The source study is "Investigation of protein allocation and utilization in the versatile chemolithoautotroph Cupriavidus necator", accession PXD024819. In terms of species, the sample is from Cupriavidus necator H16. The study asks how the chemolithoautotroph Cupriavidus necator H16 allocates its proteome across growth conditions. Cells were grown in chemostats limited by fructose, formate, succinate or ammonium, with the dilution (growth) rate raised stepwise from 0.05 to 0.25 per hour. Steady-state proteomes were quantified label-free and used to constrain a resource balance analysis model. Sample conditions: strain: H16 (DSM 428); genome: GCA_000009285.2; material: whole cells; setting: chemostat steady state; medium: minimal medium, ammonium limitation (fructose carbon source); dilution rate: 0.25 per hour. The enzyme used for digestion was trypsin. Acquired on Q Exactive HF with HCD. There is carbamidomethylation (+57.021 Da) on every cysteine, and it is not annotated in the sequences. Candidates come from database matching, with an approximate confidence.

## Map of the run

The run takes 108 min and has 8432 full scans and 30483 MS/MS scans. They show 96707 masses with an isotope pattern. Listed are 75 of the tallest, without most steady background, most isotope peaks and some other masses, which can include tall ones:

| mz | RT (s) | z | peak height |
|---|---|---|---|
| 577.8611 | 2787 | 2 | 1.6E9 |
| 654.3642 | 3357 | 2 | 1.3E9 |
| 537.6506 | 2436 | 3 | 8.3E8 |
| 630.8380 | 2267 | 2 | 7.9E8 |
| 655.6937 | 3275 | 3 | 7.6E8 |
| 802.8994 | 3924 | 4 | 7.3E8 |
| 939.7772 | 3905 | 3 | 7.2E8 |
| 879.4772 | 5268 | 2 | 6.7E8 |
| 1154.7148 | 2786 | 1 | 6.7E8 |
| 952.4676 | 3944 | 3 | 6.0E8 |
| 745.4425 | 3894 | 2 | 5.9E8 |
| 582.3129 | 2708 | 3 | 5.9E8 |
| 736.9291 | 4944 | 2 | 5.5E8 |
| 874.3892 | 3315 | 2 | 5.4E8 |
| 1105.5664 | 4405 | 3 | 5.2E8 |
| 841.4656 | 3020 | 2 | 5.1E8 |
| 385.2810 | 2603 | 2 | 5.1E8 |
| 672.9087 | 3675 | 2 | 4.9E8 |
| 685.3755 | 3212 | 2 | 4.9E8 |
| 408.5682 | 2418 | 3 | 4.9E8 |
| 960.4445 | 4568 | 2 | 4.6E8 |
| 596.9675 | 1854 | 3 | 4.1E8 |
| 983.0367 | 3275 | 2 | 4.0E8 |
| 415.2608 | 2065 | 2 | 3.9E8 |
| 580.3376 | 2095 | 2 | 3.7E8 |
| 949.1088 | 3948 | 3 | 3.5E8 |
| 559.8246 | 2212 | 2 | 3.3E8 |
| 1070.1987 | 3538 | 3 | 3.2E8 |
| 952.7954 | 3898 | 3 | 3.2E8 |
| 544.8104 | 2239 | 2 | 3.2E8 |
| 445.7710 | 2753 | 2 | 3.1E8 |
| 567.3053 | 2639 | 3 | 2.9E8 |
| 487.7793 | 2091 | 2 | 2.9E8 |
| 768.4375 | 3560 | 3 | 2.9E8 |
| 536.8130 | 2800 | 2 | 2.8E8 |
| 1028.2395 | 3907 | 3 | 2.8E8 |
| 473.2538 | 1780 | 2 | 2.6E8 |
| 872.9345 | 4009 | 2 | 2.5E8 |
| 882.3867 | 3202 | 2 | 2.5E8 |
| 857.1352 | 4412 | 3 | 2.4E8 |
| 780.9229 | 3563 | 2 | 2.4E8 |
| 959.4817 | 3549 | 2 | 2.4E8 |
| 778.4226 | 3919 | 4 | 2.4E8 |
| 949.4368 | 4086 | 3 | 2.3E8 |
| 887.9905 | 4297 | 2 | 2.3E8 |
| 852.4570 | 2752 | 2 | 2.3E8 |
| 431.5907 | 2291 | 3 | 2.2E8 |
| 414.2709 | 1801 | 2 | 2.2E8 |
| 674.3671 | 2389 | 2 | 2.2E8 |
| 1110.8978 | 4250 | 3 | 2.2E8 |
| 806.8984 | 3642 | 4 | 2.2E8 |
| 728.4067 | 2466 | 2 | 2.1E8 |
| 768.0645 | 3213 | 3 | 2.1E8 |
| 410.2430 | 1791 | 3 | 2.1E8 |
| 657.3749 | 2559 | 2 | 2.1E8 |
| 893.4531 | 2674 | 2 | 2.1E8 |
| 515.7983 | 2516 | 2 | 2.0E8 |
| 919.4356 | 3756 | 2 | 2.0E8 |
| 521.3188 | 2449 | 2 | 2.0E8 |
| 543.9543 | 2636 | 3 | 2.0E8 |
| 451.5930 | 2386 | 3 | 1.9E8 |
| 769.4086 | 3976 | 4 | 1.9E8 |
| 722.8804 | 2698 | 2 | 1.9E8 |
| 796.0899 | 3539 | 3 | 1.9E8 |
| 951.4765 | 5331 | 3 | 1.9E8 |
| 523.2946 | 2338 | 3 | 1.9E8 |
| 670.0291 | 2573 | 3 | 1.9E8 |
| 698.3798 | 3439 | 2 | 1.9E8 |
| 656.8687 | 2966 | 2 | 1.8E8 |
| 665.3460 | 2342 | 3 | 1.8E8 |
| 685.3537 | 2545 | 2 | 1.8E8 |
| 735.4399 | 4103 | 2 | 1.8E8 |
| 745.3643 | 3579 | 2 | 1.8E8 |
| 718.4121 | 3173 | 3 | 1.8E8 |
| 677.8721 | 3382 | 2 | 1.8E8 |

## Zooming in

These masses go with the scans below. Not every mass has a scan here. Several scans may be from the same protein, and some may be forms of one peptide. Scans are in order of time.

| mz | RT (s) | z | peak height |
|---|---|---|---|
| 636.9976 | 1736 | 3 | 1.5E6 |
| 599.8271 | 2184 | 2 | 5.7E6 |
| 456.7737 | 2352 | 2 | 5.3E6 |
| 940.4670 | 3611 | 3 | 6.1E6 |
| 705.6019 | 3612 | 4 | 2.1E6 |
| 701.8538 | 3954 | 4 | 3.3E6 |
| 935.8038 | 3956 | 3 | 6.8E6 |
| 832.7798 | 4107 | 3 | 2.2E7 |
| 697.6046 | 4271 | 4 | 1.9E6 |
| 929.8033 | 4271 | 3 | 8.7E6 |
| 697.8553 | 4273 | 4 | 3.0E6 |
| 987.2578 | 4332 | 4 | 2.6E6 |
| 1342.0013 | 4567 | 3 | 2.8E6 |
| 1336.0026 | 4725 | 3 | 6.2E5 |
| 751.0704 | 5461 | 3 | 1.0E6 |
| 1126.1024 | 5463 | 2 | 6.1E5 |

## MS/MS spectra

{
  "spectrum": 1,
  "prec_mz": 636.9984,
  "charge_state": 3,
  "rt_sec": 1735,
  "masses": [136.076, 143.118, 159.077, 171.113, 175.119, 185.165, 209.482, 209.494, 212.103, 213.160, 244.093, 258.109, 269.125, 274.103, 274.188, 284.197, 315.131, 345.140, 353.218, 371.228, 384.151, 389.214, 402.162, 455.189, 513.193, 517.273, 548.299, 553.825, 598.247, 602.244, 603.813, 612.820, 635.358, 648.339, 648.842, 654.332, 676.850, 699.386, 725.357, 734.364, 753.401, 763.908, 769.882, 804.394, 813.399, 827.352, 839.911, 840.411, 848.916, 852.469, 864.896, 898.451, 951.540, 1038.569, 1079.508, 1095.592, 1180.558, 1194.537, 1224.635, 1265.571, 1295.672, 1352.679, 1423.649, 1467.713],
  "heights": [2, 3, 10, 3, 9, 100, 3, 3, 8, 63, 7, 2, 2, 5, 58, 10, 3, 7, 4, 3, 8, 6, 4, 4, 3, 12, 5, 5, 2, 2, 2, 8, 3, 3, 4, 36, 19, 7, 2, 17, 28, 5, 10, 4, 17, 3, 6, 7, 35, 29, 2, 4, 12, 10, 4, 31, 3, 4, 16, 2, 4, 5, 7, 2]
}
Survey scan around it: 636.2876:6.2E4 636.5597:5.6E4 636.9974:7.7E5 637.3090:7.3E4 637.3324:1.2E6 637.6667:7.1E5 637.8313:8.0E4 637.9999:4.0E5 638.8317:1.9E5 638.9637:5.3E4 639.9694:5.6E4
Sequence: LVASADGAEGSVVVHQDVR
Confidence in the match: confident, 99%
Matched peaks:
  143.118 int(VA-CO)
  159.077 int(AS)
  171.113 int(VA)
  175.119 y1
  185.165 a2
  213.160 b2
  244.093 int(QD)
  258.109 int(GAE)
  274.103 int(SAD)
  274.188 y2
  284.197 b3
  315.131 int(ADGA)
  345.140 int(ASAD)
  353.218 b4-H2O
  371.228 b4
  389.214 y3
  517.273 y4
  548.299 y10++
  603.813 y11-H2O++
  612.820 y11++
  648.339 y12++
  648.842 y12++ iso1
  654.332 y5
  676.850 y13++
  725.357 y14-H2O++
  734.364 y14++
  753.401 y6
  769.882 y15++
  804.394 y16-H2O++
  813.399 y16++
  839.911 y17-H2O++
  840.411 y17-NH3++
  848.916 y17++
  852.469 y7
  898.451 y18++
  951.540 y8
  1038.569 y9
  1095.592 y10
  1224.635 y11
  1295.672 y12
  1467.713 y14

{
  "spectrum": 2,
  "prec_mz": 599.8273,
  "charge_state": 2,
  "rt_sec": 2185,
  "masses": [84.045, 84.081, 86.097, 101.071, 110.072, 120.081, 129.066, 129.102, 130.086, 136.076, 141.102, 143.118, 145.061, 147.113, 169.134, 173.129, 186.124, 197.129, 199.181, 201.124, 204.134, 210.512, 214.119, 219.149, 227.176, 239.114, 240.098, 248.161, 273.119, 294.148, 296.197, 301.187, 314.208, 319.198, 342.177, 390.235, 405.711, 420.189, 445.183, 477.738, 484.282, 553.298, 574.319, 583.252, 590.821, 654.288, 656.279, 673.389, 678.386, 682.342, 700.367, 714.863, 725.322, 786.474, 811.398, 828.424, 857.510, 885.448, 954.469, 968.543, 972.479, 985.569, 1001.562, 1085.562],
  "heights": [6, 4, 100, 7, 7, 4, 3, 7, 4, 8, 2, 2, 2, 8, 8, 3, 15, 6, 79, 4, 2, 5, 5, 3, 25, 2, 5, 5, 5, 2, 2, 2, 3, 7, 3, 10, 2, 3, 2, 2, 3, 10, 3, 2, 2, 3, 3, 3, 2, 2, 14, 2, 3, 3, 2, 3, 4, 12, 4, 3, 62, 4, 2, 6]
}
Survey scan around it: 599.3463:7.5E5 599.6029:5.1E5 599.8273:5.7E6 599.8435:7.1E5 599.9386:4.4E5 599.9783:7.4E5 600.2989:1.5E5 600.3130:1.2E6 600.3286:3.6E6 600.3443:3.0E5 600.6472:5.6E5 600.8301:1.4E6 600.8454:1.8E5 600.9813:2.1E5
Sequence: LLSGQFYAATK
Confidence in the match: confident, 99%
Matched peaks:
  84.045 imm Q-NH3
  84.081 imm K-NH3
  86.097 imm L/I
  101.071 imm Q
  120.081 imm F
  129.102 y1-H2O
  130.086 y1-NH3
  136.076 imm Y
  145.061 int(SG)
  147.113 y1
  173.129 int(LS-CO)
  199.181 a2
  201.124 int(LS)
  227.176 b2
  248.161 y2
  273.119 int(SGQ)
  296.197 b3-H2O
  301.187 y3-H2O
  314.208 b3
  319.198 y3
  342.177 y6-NH3++
  390.235 y4
  405.711 y7-H2O++
  420.189 int(SGQF)
  477.738 y9-H2O++
  553.298 y5
  590.821 parent-H2O++
  700.367 y6
  811.398 y7-NH3
  828.424 y7
  885.448 y8
  954.469 y9-H2O
  972.479 y9
  1085.562 y10
Probably mixed in: NVQALVENLAK (2+), giving b2 214.119, y5 574.319, y6 673.389, y7 786.474, y8 857.510, y9 985.569

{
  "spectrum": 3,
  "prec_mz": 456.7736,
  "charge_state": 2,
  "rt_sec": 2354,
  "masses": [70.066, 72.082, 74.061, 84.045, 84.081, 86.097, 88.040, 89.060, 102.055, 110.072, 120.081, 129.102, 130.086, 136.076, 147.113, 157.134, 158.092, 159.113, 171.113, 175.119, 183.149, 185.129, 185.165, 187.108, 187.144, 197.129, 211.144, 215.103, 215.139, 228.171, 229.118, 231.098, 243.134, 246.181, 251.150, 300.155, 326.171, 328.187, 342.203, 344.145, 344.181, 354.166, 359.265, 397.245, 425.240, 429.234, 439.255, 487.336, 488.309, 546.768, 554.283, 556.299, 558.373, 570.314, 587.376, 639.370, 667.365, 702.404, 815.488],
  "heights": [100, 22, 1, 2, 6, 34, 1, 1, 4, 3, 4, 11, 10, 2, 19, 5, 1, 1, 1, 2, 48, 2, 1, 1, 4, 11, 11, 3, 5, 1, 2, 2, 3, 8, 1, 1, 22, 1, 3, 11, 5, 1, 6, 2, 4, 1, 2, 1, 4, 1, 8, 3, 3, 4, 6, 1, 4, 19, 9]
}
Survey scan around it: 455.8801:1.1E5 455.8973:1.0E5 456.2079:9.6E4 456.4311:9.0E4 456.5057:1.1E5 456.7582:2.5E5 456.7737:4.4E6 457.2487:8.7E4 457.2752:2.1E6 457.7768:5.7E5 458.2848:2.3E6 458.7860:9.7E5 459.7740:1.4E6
Sequence: PLDVELVK
Confidence in the match: confident, 99%
Matched peaks:
  70.066 imm P
  72.082 imm V
  84.045 imm E-H2O
  84.081 imm K-NH3
  86.097 imm L/I
  88.040 imm D
  102.055 imm E
  129.102 y1-H2O
  130.086 y1-NH3
  147.113 y1
  183.149 a2
  187.108 int(DV-CO)
  211.144 b2
  215.103 int(DV)
  215.139 int(EL-CO)
  228.171 y2-H2O
  229.118 int(LD)
  243.134 int(EL)
  246.181 y2
  326.171 b3
  328.187 int(LDV)
  342.203 int(VEL)
  344.145 int(DVE)
  359.265 y3
  397.245 a4
  425.240 b4
  488.309 y4
  554.283 b5
  587.376 y5
  639.370 a6
  667.365 b6
  702.404 y6
  815.488 y7

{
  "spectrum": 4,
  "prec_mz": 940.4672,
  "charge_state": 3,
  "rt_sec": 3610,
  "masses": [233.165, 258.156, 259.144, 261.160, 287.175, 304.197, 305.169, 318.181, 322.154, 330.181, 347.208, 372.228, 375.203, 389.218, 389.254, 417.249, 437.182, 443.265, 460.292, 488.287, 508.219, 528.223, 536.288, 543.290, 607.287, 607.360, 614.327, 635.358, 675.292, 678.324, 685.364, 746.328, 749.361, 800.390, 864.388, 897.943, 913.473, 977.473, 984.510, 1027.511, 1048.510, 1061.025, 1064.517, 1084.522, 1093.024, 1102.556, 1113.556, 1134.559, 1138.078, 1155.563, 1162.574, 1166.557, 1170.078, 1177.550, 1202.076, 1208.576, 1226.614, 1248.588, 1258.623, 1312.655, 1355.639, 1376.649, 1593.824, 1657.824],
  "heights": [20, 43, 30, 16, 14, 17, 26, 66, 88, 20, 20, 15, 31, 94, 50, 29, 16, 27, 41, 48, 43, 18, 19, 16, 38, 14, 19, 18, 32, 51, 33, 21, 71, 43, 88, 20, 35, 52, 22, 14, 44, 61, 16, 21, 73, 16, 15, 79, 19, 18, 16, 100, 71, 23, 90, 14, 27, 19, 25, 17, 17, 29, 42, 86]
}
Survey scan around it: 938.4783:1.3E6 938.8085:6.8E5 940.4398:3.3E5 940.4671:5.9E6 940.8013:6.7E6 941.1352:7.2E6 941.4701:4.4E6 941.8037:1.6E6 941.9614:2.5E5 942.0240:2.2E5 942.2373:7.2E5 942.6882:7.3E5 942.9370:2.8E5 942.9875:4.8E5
Sequence: VGFLAFGSM[Oxidation]VHPALGAAEALDAAVADM[Oxidation]R
Confidence in the match: confident, 99%
Matched peaks:
  233.165 int(FL-CO)
  258.156 y2-CH4SO
  261.160 int(FL)
  318.181 int(GFL)
  322.154 y2
  389.218 int(GFLA)
  389.254 a4
  417.249 b4
  437.182 y3
  460.292 a5
  488.287 b5
  508.219 y4
  543.290 y5-CH4SO
  607.287 y5
  607.360 a6
  614.327 y6-CH4SO
  635.358 b6
  678.324 y6
  685.364 y7-CH4SO
  749.361 y7
  800.390 y8-CH4SO
  864.388 y8
  897.943 y18++
  913.473 y9-CH4SO
  977.473 y9
  984.510 y10-CH4SO
  1048.510 y10
  1061.025 y22-CH4SO++
  1064.517 y21++
  1093.024 y22++
  1113.556 y11-CH4SO
  1134.559 y23-CH4SO++
  1162.574 b11
  1166.557 y23++
  1170.078 y24-CH4SO++
  1177.550 y11
  1202.076 y24++
  1226.614 y25-CH4SO++
  1248.588 y12
  1258.623 y25++
  1312.655 b13-H2O
  1376.649 y14
  1593.824 y17-CH4SO
  1657.824 y17

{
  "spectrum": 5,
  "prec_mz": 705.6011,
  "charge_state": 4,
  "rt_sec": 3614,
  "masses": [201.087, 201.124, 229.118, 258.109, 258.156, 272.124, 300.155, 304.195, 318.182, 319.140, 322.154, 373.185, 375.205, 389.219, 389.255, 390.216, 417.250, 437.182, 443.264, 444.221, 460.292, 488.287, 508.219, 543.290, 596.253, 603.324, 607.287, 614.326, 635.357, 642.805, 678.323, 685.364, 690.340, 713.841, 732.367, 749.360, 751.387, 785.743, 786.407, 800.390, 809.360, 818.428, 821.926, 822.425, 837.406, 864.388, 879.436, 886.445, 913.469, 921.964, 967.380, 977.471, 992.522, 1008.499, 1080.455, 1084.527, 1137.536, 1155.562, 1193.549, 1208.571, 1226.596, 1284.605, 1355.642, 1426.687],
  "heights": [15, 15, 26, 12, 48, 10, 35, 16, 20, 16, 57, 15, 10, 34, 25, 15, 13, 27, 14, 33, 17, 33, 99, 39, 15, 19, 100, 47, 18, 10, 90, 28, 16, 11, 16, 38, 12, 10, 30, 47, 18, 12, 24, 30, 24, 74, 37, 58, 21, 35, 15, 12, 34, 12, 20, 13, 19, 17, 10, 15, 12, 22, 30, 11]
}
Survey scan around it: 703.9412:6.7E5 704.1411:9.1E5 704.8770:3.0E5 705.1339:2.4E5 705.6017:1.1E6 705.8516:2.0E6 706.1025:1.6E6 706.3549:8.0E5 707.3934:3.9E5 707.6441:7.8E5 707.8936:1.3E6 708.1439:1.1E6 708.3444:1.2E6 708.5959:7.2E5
Same neutral mass as scan 4, at another charge and at about the same time. Recurring here: scan 4's y2, y3, y4, y5, y6, y7, y8 and y9.
Sequence: VGFLAFGSM[Oxidation]VHPALGAAEALDAAVADM[Oxidation]R
Confidence in the match: confident, 99%
Matched peaks:
  201.087 int(AE)
  201.124 int(LD-CO)
  229.118 int(LD)
  258.109 int(DAA)
  258.156 y2-CH4SO
  272.124 int(AAE)
  300.155 int(ALD)
  318.182 int(GFL)
  322.154 y2
  373.185 y3-CH4SO
  389.219 int(GFLA)
  389.255 a4
  417.250 b4
  437.182 y3
  444.221 y4-CH4SO
  460.292 a5
  488.287 b5
  508.219 y4
  543.290 y5-CH4SO
  607.287 y5
  614.326 y6-CH4SO
  635.357 b6
  678.323 y6
  685.364 y7-CH4SO
  749.360 y7
  786.407 b16++
  800.390 y8-CH4SO
  821.926 b17++
  822.425 b17++ iso1
  864.388 y8
  886.445 b18++
  913.469 y9-CH4SO
  921.964 b19++
  977.471 y9

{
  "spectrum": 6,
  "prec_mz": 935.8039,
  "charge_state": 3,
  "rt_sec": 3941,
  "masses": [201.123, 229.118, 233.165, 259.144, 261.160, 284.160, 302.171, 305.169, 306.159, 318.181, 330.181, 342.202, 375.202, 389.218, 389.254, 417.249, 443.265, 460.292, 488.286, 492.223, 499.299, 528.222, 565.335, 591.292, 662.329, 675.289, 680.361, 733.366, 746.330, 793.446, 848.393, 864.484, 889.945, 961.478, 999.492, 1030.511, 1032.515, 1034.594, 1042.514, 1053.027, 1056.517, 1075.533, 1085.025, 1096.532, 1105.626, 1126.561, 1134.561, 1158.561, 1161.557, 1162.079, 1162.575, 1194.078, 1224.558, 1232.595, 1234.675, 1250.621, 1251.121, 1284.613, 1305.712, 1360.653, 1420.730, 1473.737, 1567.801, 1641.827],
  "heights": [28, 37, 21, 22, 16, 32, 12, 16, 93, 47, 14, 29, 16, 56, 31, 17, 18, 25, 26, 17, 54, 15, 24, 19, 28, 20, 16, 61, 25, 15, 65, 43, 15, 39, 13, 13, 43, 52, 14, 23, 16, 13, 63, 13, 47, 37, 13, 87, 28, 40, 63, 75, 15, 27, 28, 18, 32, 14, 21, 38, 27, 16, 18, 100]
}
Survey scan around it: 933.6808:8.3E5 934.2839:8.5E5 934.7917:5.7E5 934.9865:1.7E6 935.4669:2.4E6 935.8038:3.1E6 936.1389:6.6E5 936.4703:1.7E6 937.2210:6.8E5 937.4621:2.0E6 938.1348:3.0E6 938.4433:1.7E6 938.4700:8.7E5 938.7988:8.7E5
Sequence: VGFLAFGSM[Oxidation]VHPALGAAEALDAAVADMR selected as M+2
Confidence in the match: confident, 99%
Matched peaks:
  201.123 int(LD-CO)
  229.118 int(LD)
  233.165 int(FL-CO)
  261.160 int(FL)
  306.159 y2
  318.181 int(GFL)
  389.218 int(GFLA)
  389.254 a4
  417.249 b4
  460.292 a5
  488.286 b5
  492.223 y4
  591.292 y5
  662.329 y6
  733.366 y7
  848.393 y8
  889.945 y18++
  961.478 y9
  1032.515 y10
  1053.027 y22-CH4SO++
  1056.517 y21++
  1085.025 y22++
  1126.561 y23-CH4SO++
  1158.561 y23++
  1161.557 y11
  1162.079 y24-CH4SO++
  1162.575 b11
  1194.078 y24++
  1232.595 y12
  1250.621 y25++
  1251.121 y25++ iso1
  1360.653 y14
  1473.737 y15
  1641.827 y17

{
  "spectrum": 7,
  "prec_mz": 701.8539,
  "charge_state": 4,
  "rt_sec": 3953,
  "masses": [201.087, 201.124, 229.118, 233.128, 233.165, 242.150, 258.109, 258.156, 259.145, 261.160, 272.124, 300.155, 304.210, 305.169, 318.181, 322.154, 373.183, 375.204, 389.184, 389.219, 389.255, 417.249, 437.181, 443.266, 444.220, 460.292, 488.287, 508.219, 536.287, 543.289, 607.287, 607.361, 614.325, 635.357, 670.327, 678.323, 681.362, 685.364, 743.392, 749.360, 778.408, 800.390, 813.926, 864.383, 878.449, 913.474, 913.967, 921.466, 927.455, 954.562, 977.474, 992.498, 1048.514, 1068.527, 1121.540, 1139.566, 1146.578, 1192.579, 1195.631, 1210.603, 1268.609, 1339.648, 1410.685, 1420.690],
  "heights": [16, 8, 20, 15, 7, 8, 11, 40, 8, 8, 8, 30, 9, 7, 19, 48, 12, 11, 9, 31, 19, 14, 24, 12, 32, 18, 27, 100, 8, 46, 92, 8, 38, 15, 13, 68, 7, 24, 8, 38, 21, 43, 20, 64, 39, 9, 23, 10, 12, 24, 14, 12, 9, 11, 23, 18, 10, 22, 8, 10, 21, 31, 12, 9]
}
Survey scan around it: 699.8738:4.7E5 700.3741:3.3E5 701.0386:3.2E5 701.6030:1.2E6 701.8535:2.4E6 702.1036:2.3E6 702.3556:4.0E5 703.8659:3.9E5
Sequence: VGFLAFGSMVHPALGAAEALDAAVADM[Oxidation]R selected as M+1
Confidence in the match: confident, 99%
Matched peaks:
  201.087 int(AE)
  201.124 int(LD-CO)
  229.118 int(LD)
  233.165 int(FL-CO)
  242.150 int(ALG)
  258.109 int(DAA)
  258.156 y2-CH4SO
  261.160 int(FL)
  272.124 int(AAE)
  300.155 int(ALD)
  318.181 int(GFL)
  322.154 y2
  373.183 y3-CH4SO
  389.219 int(GFLA)
  389.255 a4
  417.249 b4
  437.181 y3
  444.220 y4-CH4SO
  460.292 a5
  488.287 b5
  508.219 y4
  543.289 y5-CH4SO
  607.287 y5
  607.361 a6
  614.325 y6-CH4SO
  635.357 b6
  678.323 y6
  685.364 y7-CH4SO
  749.360 y7
  778.408 b16++
  800.390 y8-CH4SO
  813.926 b17++
  864.383 y8
  878.449 b18++
  913.474 y9-CH4SO
  913.967 b19++
  977.474 y9
  1048.514 y10
  1146.578 b11

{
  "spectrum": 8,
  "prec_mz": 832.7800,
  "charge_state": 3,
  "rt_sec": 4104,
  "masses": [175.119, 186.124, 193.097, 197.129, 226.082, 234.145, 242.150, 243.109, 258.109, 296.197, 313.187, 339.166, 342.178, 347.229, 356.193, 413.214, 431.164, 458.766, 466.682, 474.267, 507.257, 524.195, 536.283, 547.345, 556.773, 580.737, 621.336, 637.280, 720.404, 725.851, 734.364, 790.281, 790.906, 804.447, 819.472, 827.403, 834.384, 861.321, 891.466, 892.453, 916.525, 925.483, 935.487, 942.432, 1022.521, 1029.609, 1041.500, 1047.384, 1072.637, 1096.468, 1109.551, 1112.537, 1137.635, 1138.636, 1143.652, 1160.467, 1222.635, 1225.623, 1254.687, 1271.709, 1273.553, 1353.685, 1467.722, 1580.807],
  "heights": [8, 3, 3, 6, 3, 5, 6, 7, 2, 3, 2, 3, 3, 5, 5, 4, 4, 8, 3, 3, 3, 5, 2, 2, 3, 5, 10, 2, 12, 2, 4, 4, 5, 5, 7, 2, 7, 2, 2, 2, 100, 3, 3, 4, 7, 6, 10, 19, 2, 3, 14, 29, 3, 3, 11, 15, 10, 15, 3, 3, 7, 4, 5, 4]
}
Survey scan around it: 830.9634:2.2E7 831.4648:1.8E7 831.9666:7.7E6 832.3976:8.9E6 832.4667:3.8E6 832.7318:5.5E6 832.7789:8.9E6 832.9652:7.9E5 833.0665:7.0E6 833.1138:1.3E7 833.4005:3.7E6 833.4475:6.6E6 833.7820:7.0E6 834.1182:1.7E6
Sequence: GYDQLIHDVALQNLPVVFALDR
Confidence in the match: confident, 99%
Matched peaks:
  175.119 y1
  193.097 a2
  197.129 int(PV)
  242.150 int(QL)
  243.109 int(QN)
  296.197 int(PVV)
  313.187 int(ALQ)
  356.193 int(LQN)
  458.766 y8++
  474.267 y4
  556.773 b10++
  621.336 y5
  720.404 y6
  725.851 b13-NH3++
  734.364 b13++
  790.906 b14++
  819.472 y7
  827.403 b7
  916.525 y8
  942.432 b8
  1029.609 y9
  1041.500 b9
  1112.537 b10
  1143.652 y10
  1225.623 b11
  1254.687 y11-NH3
  1271.709 y11
  1353.685 b12
  1467.722 b13
  1580.807 b14

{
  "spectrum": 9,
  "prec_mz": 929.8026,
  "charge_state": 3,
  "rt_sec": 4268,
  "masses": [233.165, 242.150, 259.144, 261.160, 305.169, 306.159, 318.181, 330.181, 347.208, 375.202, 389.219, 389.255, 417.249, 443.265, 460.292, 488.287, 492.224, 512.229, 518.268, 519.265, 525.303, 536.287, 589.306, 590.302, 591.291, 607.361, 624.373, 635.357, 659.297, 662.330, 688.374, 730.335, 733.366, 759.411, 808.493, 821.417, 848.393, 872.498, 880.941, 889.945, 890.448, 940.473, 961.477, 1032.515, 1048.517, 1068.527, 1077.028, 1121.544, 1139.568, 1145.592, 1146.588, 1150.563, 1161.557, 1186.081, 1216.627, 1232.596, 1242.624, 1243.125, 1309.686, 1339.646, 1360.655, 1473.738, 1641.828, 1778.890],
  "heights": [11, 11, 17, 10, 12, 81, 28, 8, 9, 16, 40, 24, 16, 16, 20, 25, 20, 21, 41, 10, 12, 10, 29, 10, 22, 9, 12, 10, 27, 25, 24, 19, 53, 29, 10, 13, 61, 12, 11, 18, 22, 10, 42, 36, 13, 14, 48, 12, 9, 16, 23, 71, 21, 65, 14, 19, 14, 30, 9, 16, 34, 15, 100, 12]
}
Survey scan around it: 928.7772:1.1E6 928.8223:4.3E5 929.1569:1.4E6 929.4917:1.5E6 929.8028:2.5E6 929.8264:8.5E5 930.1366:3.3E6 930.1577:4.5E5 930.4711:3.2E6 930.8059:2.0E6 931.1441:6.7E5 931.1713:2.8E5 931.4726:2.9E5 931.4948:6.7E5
Compared with scan 5, the neutral mass is about 31.99 Da lighter. Shared peaks include that scan's b4, b5 and b6.
Sequence: VGFLAFGSMVHPALGAAEALDAAVADMR
Confidence in the match: confident, 99%
Matched peaks:
  233.165 int(FL-CO)
  242.150 int(ALG)
  261.160 int(FL)
  306.159 y2
  318.181 int(GFL)
  389.219 int(GFLA)
  389.255 a4
  417.249 b4
  460.292 a5
  488.287 b5
  492.224 y4
  591.291 y5
  607.361 a6
  635.357 b6
  662.330 y6
  733.366 y7
  821.417 y17++
  848.393 y8
  880.941 y18-H2O++
  889.945 y18++
  890.448 y18++ iso1
  961.477 y9
  1032.515 y10
  1048.517 y21++
  1077.028 y22++
  1150.563 y23++
  1161.557 y11
  1186.081 y24++
  1232.596 y12
  1242.624 y25++
  1243.125 y25++ iso1
  1360.655 y14
  1473.738 y15
  1641.828 y17
  1778.890 y18
Probably mixed in: AGSPLVVALGENEAFLASDALAVAGTANR (3+), giving y5 518.268, b6 525.303, y6 589.306, b7 624.373, y7 688.374, y8 759.411, b9 808.493, y9 872.498, y12 1145.592, y13 1216.627

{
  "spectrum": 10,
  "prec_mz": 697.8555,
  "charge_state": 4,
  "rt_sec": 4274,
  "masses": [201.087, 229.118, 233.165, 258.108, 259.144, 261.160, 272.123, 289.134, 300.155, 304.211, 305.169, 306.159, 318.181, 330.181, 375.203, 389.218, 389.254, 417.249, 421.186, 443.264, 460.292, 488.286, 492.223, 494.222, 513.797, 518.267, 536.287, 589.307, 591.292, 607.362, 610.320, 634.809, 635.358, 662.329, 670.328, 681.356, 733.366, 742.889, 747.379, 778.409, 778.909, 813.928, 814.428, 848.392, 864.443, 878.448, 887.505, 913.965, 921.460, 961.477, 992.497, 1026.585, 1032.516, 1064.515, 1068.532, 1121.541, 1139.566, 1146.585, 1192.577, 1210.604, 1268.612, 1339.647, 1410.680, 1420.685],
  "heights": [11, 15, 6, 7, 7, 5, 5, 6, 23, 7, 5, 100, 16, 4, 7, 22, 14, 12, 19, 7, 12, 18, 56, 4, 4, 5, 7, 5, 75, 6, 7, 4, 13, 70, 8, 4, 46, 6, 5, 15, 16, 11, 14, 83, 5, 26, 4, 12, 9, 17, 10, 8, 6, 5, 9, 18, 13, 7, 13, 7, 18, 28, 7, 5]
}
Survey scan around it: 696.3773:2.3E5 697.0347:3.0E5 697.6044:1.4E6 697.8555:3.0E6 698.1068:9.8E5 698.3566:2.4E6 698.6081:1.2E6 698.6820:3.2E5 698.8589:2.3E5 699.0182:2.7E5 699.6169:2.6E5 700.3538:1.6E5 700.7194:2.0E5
Sequence: VGFLAFGSMVHPALGAAEALDAAVADMR selected as M+1
Confidence in the match: confident, 99%
Matched peaks:
  201.087 int(AE)
  229.118 int(LD)
  233.165 int(FL-CO)
  258.108 int(DAA)
  261.160 int(FL)
  272.123 int(AAE)
  289.134 y2-NH3
  300.155 int(ALD)
  306.159 y2
  318.181 int(GFL)
  389.218 int(GFLA)
  389.254 a4
  417.249 b4
  421.186 y3
  460.292 a5
  488.286 b5
  492.223 y4
  591.292 y5
  607.362 a6
  635.358 b6
  662.329 y6
  733.366 y7
  742.889 b15++
  778.409 b16++
  778.909 b16++ iso1
  813.928 b17++
  814.428 b17++ iso1
  848.392 y8
  878.448 b18++
  913.965 b19++
  961.477 y9
  1032.516 y10
  1146.585 b11

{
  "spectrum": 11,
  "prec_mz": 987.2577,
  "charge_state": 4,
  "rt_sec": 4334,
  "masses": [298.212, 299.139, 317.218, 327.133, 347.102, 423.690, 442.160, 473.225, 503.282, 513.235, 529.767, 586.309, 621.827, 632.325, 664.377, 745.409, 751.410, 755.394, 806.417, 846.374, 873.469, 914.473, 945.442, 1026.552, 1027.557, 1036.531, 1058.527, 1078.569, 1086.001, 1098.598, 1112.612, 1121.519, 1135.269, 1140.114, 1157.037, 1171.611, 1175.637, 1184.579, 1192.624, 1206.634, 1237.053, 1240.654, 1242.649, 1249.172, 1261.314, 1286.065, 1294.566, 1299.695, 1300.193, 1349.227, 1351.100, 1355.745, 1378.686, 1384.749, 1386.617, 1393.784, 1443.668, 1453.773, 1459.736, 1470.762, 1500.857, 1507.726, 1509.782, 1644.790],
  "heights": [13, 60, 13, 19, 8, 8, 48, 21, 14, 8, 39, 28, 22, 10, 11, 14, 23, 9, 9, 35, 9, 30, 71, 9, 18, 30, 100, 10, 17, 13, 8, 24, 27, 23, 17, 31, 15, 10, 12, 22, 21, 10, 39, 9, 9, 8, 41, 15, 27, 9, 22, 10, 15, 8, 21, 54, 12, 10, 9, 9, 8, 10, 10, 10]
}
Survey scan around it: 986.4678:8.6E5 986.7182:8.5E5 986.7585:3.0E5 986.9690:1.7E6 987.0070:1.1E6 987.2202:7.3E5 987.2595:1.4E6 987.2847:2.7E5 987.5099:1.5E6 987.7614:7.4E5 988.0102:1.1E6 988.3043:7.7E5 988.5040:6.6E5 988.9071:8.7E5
Sequence: YYDVGIAEQHAVTFAGGLACEGLKPVVAIYSTFLQR selected as M+2
Confidence in the match: fairly confident, 90%
Matched peaks:
  299.139 a2
  327.133 b2
  347.102 int(CEG)
  442.160 b3
  664.377 y5
  751.410 y6
  914.473 y7
  1026.552 y18++
  1027.557 y8
  1078.569 y30+++
  1098.598 y9
  1135.269 y32+++
  1140.114 y21++
  1175.637 y22++
  1206.634 y34+++
  1240.654 y23-NH3++
  1249.172 y23++
  1299.695 y24++
  1300.193 y24++ iso1
  1349.227 y25++
  1384.749 y26++
  1393.784 y12

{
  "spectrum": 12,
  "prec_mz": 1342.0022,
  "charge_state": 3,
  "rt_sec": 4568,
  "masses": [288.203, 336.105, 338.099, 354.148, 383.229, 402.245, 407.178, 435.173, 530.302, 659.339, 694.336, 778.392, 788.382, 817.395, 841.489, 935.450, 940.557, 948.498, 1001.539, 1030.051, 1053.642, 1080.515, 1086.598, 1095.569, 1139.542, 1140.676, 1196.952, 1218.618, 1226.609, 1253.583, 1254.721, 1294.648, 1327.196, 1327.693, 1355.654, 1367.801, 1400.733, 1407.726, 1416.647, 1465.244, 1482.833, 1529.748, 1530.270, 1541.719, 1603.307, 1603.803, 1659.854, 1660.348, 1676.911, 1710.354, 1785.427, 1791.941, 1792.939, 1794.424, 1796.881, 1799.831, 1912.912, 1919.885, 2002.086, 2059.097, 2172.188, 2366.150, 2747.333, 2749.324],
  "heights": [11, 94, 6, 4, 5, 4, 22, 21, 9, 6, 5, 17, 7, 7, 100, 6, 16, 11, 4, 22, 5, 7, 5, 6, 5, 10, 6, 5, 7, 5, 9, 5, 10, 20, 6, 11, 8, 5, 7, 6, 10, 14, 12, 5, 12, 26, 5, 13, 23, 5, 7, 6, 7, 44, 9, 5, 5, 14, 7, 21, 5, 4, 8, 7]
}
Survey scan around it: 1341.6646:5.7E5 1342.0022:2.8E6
Sequence: GMM[Oxidation]VPATLFEEFGFNYIGPIDGHDLNSLVPTLQNIR selected as M+2
Confidence in the match: leaning, 65%
Other possibilities: GM[Oxidation]MVPATLFEEFGFNYIGPIDGHDLNSLVPTLQNIR selected as M+2 - doubtful, 35%
Too few site-determining ions to place the modification firmly.
Matched peaks (best match):
  288.203 y2
  336.105 b3
  383.229 int(PATL)
  402.245 y3
  407.178 a4
  435.173 b4
  530.302 y4
  659.339 int(PATLFE)
  817.395 b8
  841.489 y7
  940.557 y8
  1001.539 y18++
  1030.051 y19++
  1053.642 y9
  1086.598 y20++
  1140.676 y10
  1254.721 y11
  1327.196 y24++
  1327.693 y24++ iso1
  1367.801 y12
  1400.733 y25++
  1465.244 y26++
  1482.833 y13
  1529.748 y27++
  1541.719 b28++
  1603.307 y28++
  1603.803 y28++ iso1
  1659.854 y29++
  1660.348 y29++ iso1
  1676.911 y15
  1710.354 y30++
  1785.427 y32-H2O++
  1791.941 y16
  1792.939 y16 iso1
  1794.424 y32++
  2002.086 y18
  2059.097 y19
  2172.188 y20

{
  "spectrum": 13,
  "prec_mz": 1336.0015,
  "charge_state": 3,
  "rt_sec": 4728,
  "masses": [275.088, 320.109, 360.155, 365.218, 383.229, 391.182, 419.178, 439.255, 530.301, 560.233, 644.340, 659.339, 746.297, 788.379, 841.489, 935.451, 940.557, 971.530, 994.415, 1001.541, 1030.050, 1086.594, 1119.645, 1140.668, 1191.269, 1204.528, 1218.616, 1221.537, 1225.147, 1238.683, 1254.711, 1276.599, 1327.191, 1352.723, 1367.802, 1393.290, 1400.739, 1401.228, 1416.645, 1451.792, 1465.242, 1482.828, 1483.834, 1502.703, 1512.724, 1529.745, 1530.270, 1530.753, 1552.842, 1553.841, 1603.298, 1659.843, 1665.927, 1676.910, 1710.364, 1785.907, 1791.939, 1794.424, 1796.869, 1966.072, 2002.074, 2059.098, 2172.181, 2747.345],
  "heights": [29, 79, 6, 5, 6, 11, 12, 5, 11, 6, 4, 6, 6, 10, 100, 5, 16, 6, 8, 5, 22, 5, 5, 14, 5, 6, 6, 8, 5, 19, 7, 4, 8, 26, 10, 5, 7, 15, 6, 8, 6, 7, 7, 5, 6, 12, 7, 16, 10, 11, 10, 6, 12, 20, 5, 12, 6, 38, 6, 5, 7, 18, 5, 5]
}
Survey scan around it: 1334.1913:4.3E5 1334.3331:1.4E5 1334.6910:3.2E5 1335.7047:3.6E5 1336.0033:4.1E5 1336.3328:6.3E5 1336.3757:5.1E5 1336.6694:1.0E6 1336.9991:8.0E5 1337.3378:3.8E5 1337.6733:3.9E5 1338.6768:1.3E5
Sequence: GMMVPATLFEEFGFNYIGPIDGHDLNSLVPTLQNIR
Confidence in the match: confident, 99%
Matched peaks:
  320.109 b3
  383.229 int(PATL)
  391.182 a4
  419.178 b4
  530.301 y4
  659.339 int(PATLFE)
  841.489 y7
  940.557 y8
  1001.541 y18++
  1030.050 y19++
  1086.594 y20++
  1140.668 y10
  1225.147 y22++
  1254.711 y11
  1327.191 y24++
  1367.802 y12
  1465.242 y26++
  1482.828 y13
  1483.834 y13 iso1
  1603.298 y28++
  1659.843 y29++
  1676.910 y15
  1710.364 y30++
  1785.907 y32-NH3++
  1791.939 y16
  1794.424 y32++
  2002.074 y18
  2059.098 y19
  2172.181 y20

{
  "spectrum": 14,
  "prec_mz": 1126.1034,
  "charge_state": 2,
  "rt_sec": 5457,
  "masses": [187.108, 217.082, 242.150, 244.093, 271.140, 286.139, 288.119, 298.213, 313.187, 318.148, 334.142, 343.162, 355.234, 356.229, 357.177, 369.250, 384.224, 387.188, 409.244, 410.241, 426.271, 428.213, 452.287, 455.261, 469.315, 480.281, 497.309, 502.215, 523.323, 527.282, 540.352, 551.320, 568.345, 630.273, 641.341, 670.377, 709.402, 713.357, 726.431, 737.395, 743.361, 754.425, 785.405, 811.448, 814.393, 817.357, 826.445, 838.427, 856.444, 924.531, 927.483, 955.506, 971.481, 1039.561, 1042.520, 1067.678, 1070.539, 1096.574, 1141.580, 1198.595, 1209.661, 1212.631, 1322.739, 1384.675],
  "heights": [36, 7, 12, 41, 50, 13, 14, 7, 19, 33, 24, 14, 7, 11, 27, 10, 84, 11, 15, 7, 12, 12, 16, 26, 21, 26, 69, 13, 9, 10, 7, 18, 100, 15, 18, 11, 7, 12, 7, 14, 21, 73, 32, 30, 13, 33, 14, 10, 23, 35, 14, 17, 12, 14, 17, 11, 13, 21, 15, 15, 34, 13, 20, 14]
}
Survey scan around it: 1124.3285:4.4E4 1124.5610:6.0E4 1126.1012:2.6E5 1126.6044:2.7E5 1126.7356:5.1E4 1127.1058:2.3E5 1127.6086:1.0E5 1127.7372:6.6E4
Sequence: AAQLLAWGLDGLITDAVDQIAP
Confidence in the match: confident, 99%
Matched peaks:
  187.108 y2
  217.082 int(TD)
  242.150 int(QL)
  244.093 int(DQ)
  271.140 b3
  286.139 int(GLD)
  288.119 int(TDA)
  298.213 int(LLA)
  313.187 int(AQL)
  343.162 int(VDQ)
  355.234 int(QLL)
  356.229 a4
  357.177 int(DQI)
  384.224 b4
  387.188 int(TDAV)
  410.241 y4-H2O
  426.271 int(AQLL)
  428.213 int(DQIA)
  469.315 a5
  480.281 b5-NH3
  497.309 b5
  540.352 a6
  551.320 b6-NH3
  568.345 b6
  726.431 a7
  737.395 b7-NH3
  754.425 b7
  811.448 b8
  924.531 b9
  1039.561 b10
  1096.574 b11
  1209.661 b12
  1322.739 b13

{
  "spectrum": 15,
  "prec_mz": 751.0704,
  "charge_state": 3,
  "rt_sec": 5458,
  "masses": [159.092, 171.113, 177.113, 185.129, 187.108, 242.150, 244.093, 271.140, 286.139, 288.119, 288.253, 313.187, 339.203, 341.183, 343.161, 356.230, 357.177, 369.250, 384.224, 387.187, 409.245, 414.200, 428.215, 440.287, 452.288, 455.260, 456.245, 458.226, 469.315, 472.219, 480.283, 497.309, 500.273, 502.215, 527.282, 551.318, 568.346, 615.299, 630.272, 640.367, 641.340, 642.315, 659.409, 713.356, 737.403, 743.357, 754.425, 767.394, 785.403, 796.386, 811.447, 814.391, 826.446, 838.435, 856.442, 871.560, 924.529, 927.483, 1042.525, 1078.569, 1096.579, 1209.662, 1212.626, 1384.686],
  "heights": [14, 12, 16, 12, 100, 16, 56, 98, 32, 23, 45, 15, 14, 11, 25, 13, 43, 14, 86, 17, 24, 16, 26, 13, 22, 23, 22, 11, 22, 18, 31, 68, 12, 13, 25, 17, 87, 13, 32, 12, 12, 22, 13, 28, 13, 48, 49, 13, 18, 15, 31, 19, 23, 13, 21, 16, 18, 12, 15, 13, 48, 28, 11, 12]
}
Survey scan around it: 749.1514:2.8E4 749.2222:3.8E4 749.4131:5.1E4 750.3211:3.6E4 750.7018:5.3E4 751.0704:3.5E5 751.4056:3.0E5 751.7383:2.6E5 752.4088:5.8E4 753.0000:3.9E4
Same neutral mass as scan 14, in a different charge state and at about the same time. The peaks in common include that scan's b5, b6, b7, b8, b9, b11, b12 and y2.
Sequence: AAQLLAWGLDGLITDAVDQIAP
Confidence in the match: confident, 99%
Matched peaks:
  159.092 imm W
  171.113 int(GL)
  185.129 int(LA)
  187.108 y2
  242.150 int(QL)
  244.093 int(DQ)
  271.140 b3
  286.139 int(GLD)
  288.119 int(TDA)
  313.187 int(AQL)
  343.161 int(VDQ)
  356.230 a4
  357.177 int(DQI)
  384.224 b4
  387.187 int(TDAV)
  414.200 int(AVDQ)
  428.215 int(DQIA)
  456.245 int(VDQI)
  469.315 a5
  472.219 int(WGLD)
  480.283 b5-NH3
  497.309 b5
  551.318 b6-NH3
  568.346 b6
  737.403 b7-NH3
  754.425 b7
  811.447 b8
  924.529 b9
  1078.569 b11-H2O
  1096.579 b11
  1209.662 b12

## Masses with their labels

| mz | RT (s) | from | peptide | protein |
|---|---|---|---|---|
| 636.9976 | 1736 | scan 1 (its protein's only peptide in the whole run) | LVASADGAEGSVVVHQDVR | Pirin family protein (Q0K878) (rests on one peptide) |
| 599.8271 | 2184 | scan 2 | LLSGQFYAATK | dxs |
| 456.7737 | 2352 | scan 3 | PLDVELVK | dxs |
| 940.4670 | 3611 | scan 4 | VGFLAFGSM[Oxidation]VHPALGAAEALDAAVADM[Oxidation]R | dxs |
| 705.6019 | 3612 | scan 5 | VGFLAFGSM[Oxidation]VHPALGAAEALDAAVADM[Oxidation]R | dxs |
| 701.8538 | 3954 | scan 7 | VGFLAFGSMVHPALGAAEALDAAVADM[Oxidation]R selected as M+1 | dxs |
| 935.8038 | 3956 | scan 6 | VGFLAFGSM[Oxidation]VHPALGAAEALDAAVADMR selected as M+2 | dxs |
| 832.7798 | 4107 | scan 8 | GYDQLIHDVALQNLPVVFALDR | dxs |
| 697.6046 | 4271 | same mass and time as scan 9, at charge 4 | VGFLAFGSMVHPALGAAEALDAAVADMR | dxs |
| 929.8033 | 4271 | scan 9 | VGFLAFGSMVHPALGAAEALDAAVADMR | dxs |
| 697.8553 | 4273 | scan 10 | VGFLAFGSMVHPALGAAEALDAAVADMR selected as M+1 | dxs |
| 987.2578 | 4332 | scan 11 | YYDVGIAEQHAVTFAGGLACEGLKPVVAIYSTFLQR selected as M+2 | dxs |
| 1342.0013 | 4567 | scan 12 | GMM[Oxidation]VPATLFEEFGFNYIGPIDGHDLNSLVPTLQNIR selected as M+2 (site uncertain) | dxs |
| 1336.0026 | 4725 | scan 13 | GMMVPATLFEEFGFNYIGPIDGHDLNSLVPTLQNIR | dxs |
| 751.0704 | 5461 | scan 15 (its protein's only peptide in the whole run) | AAQLLAWGLDGLITDAVDQIAP | ugpQ (rests on one peptide) |
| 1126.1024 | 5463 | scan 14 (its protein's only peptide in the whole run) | AAQLLAWGLDGLITDAVDQIAP | ugpQ (rests on one peptide) |

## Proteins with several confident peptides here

- Scans 2, 3, 4, 5, 6, 7, 8, 9, 10, 11, 12 and 13: 6 peptides of 1-deoxy-D-xylulose-5-phosphate synthase (dxs, Q0K860). These scans cover residues 195-205, 231-266, 363-420, 511-538 and 542-549 of its 638 residues.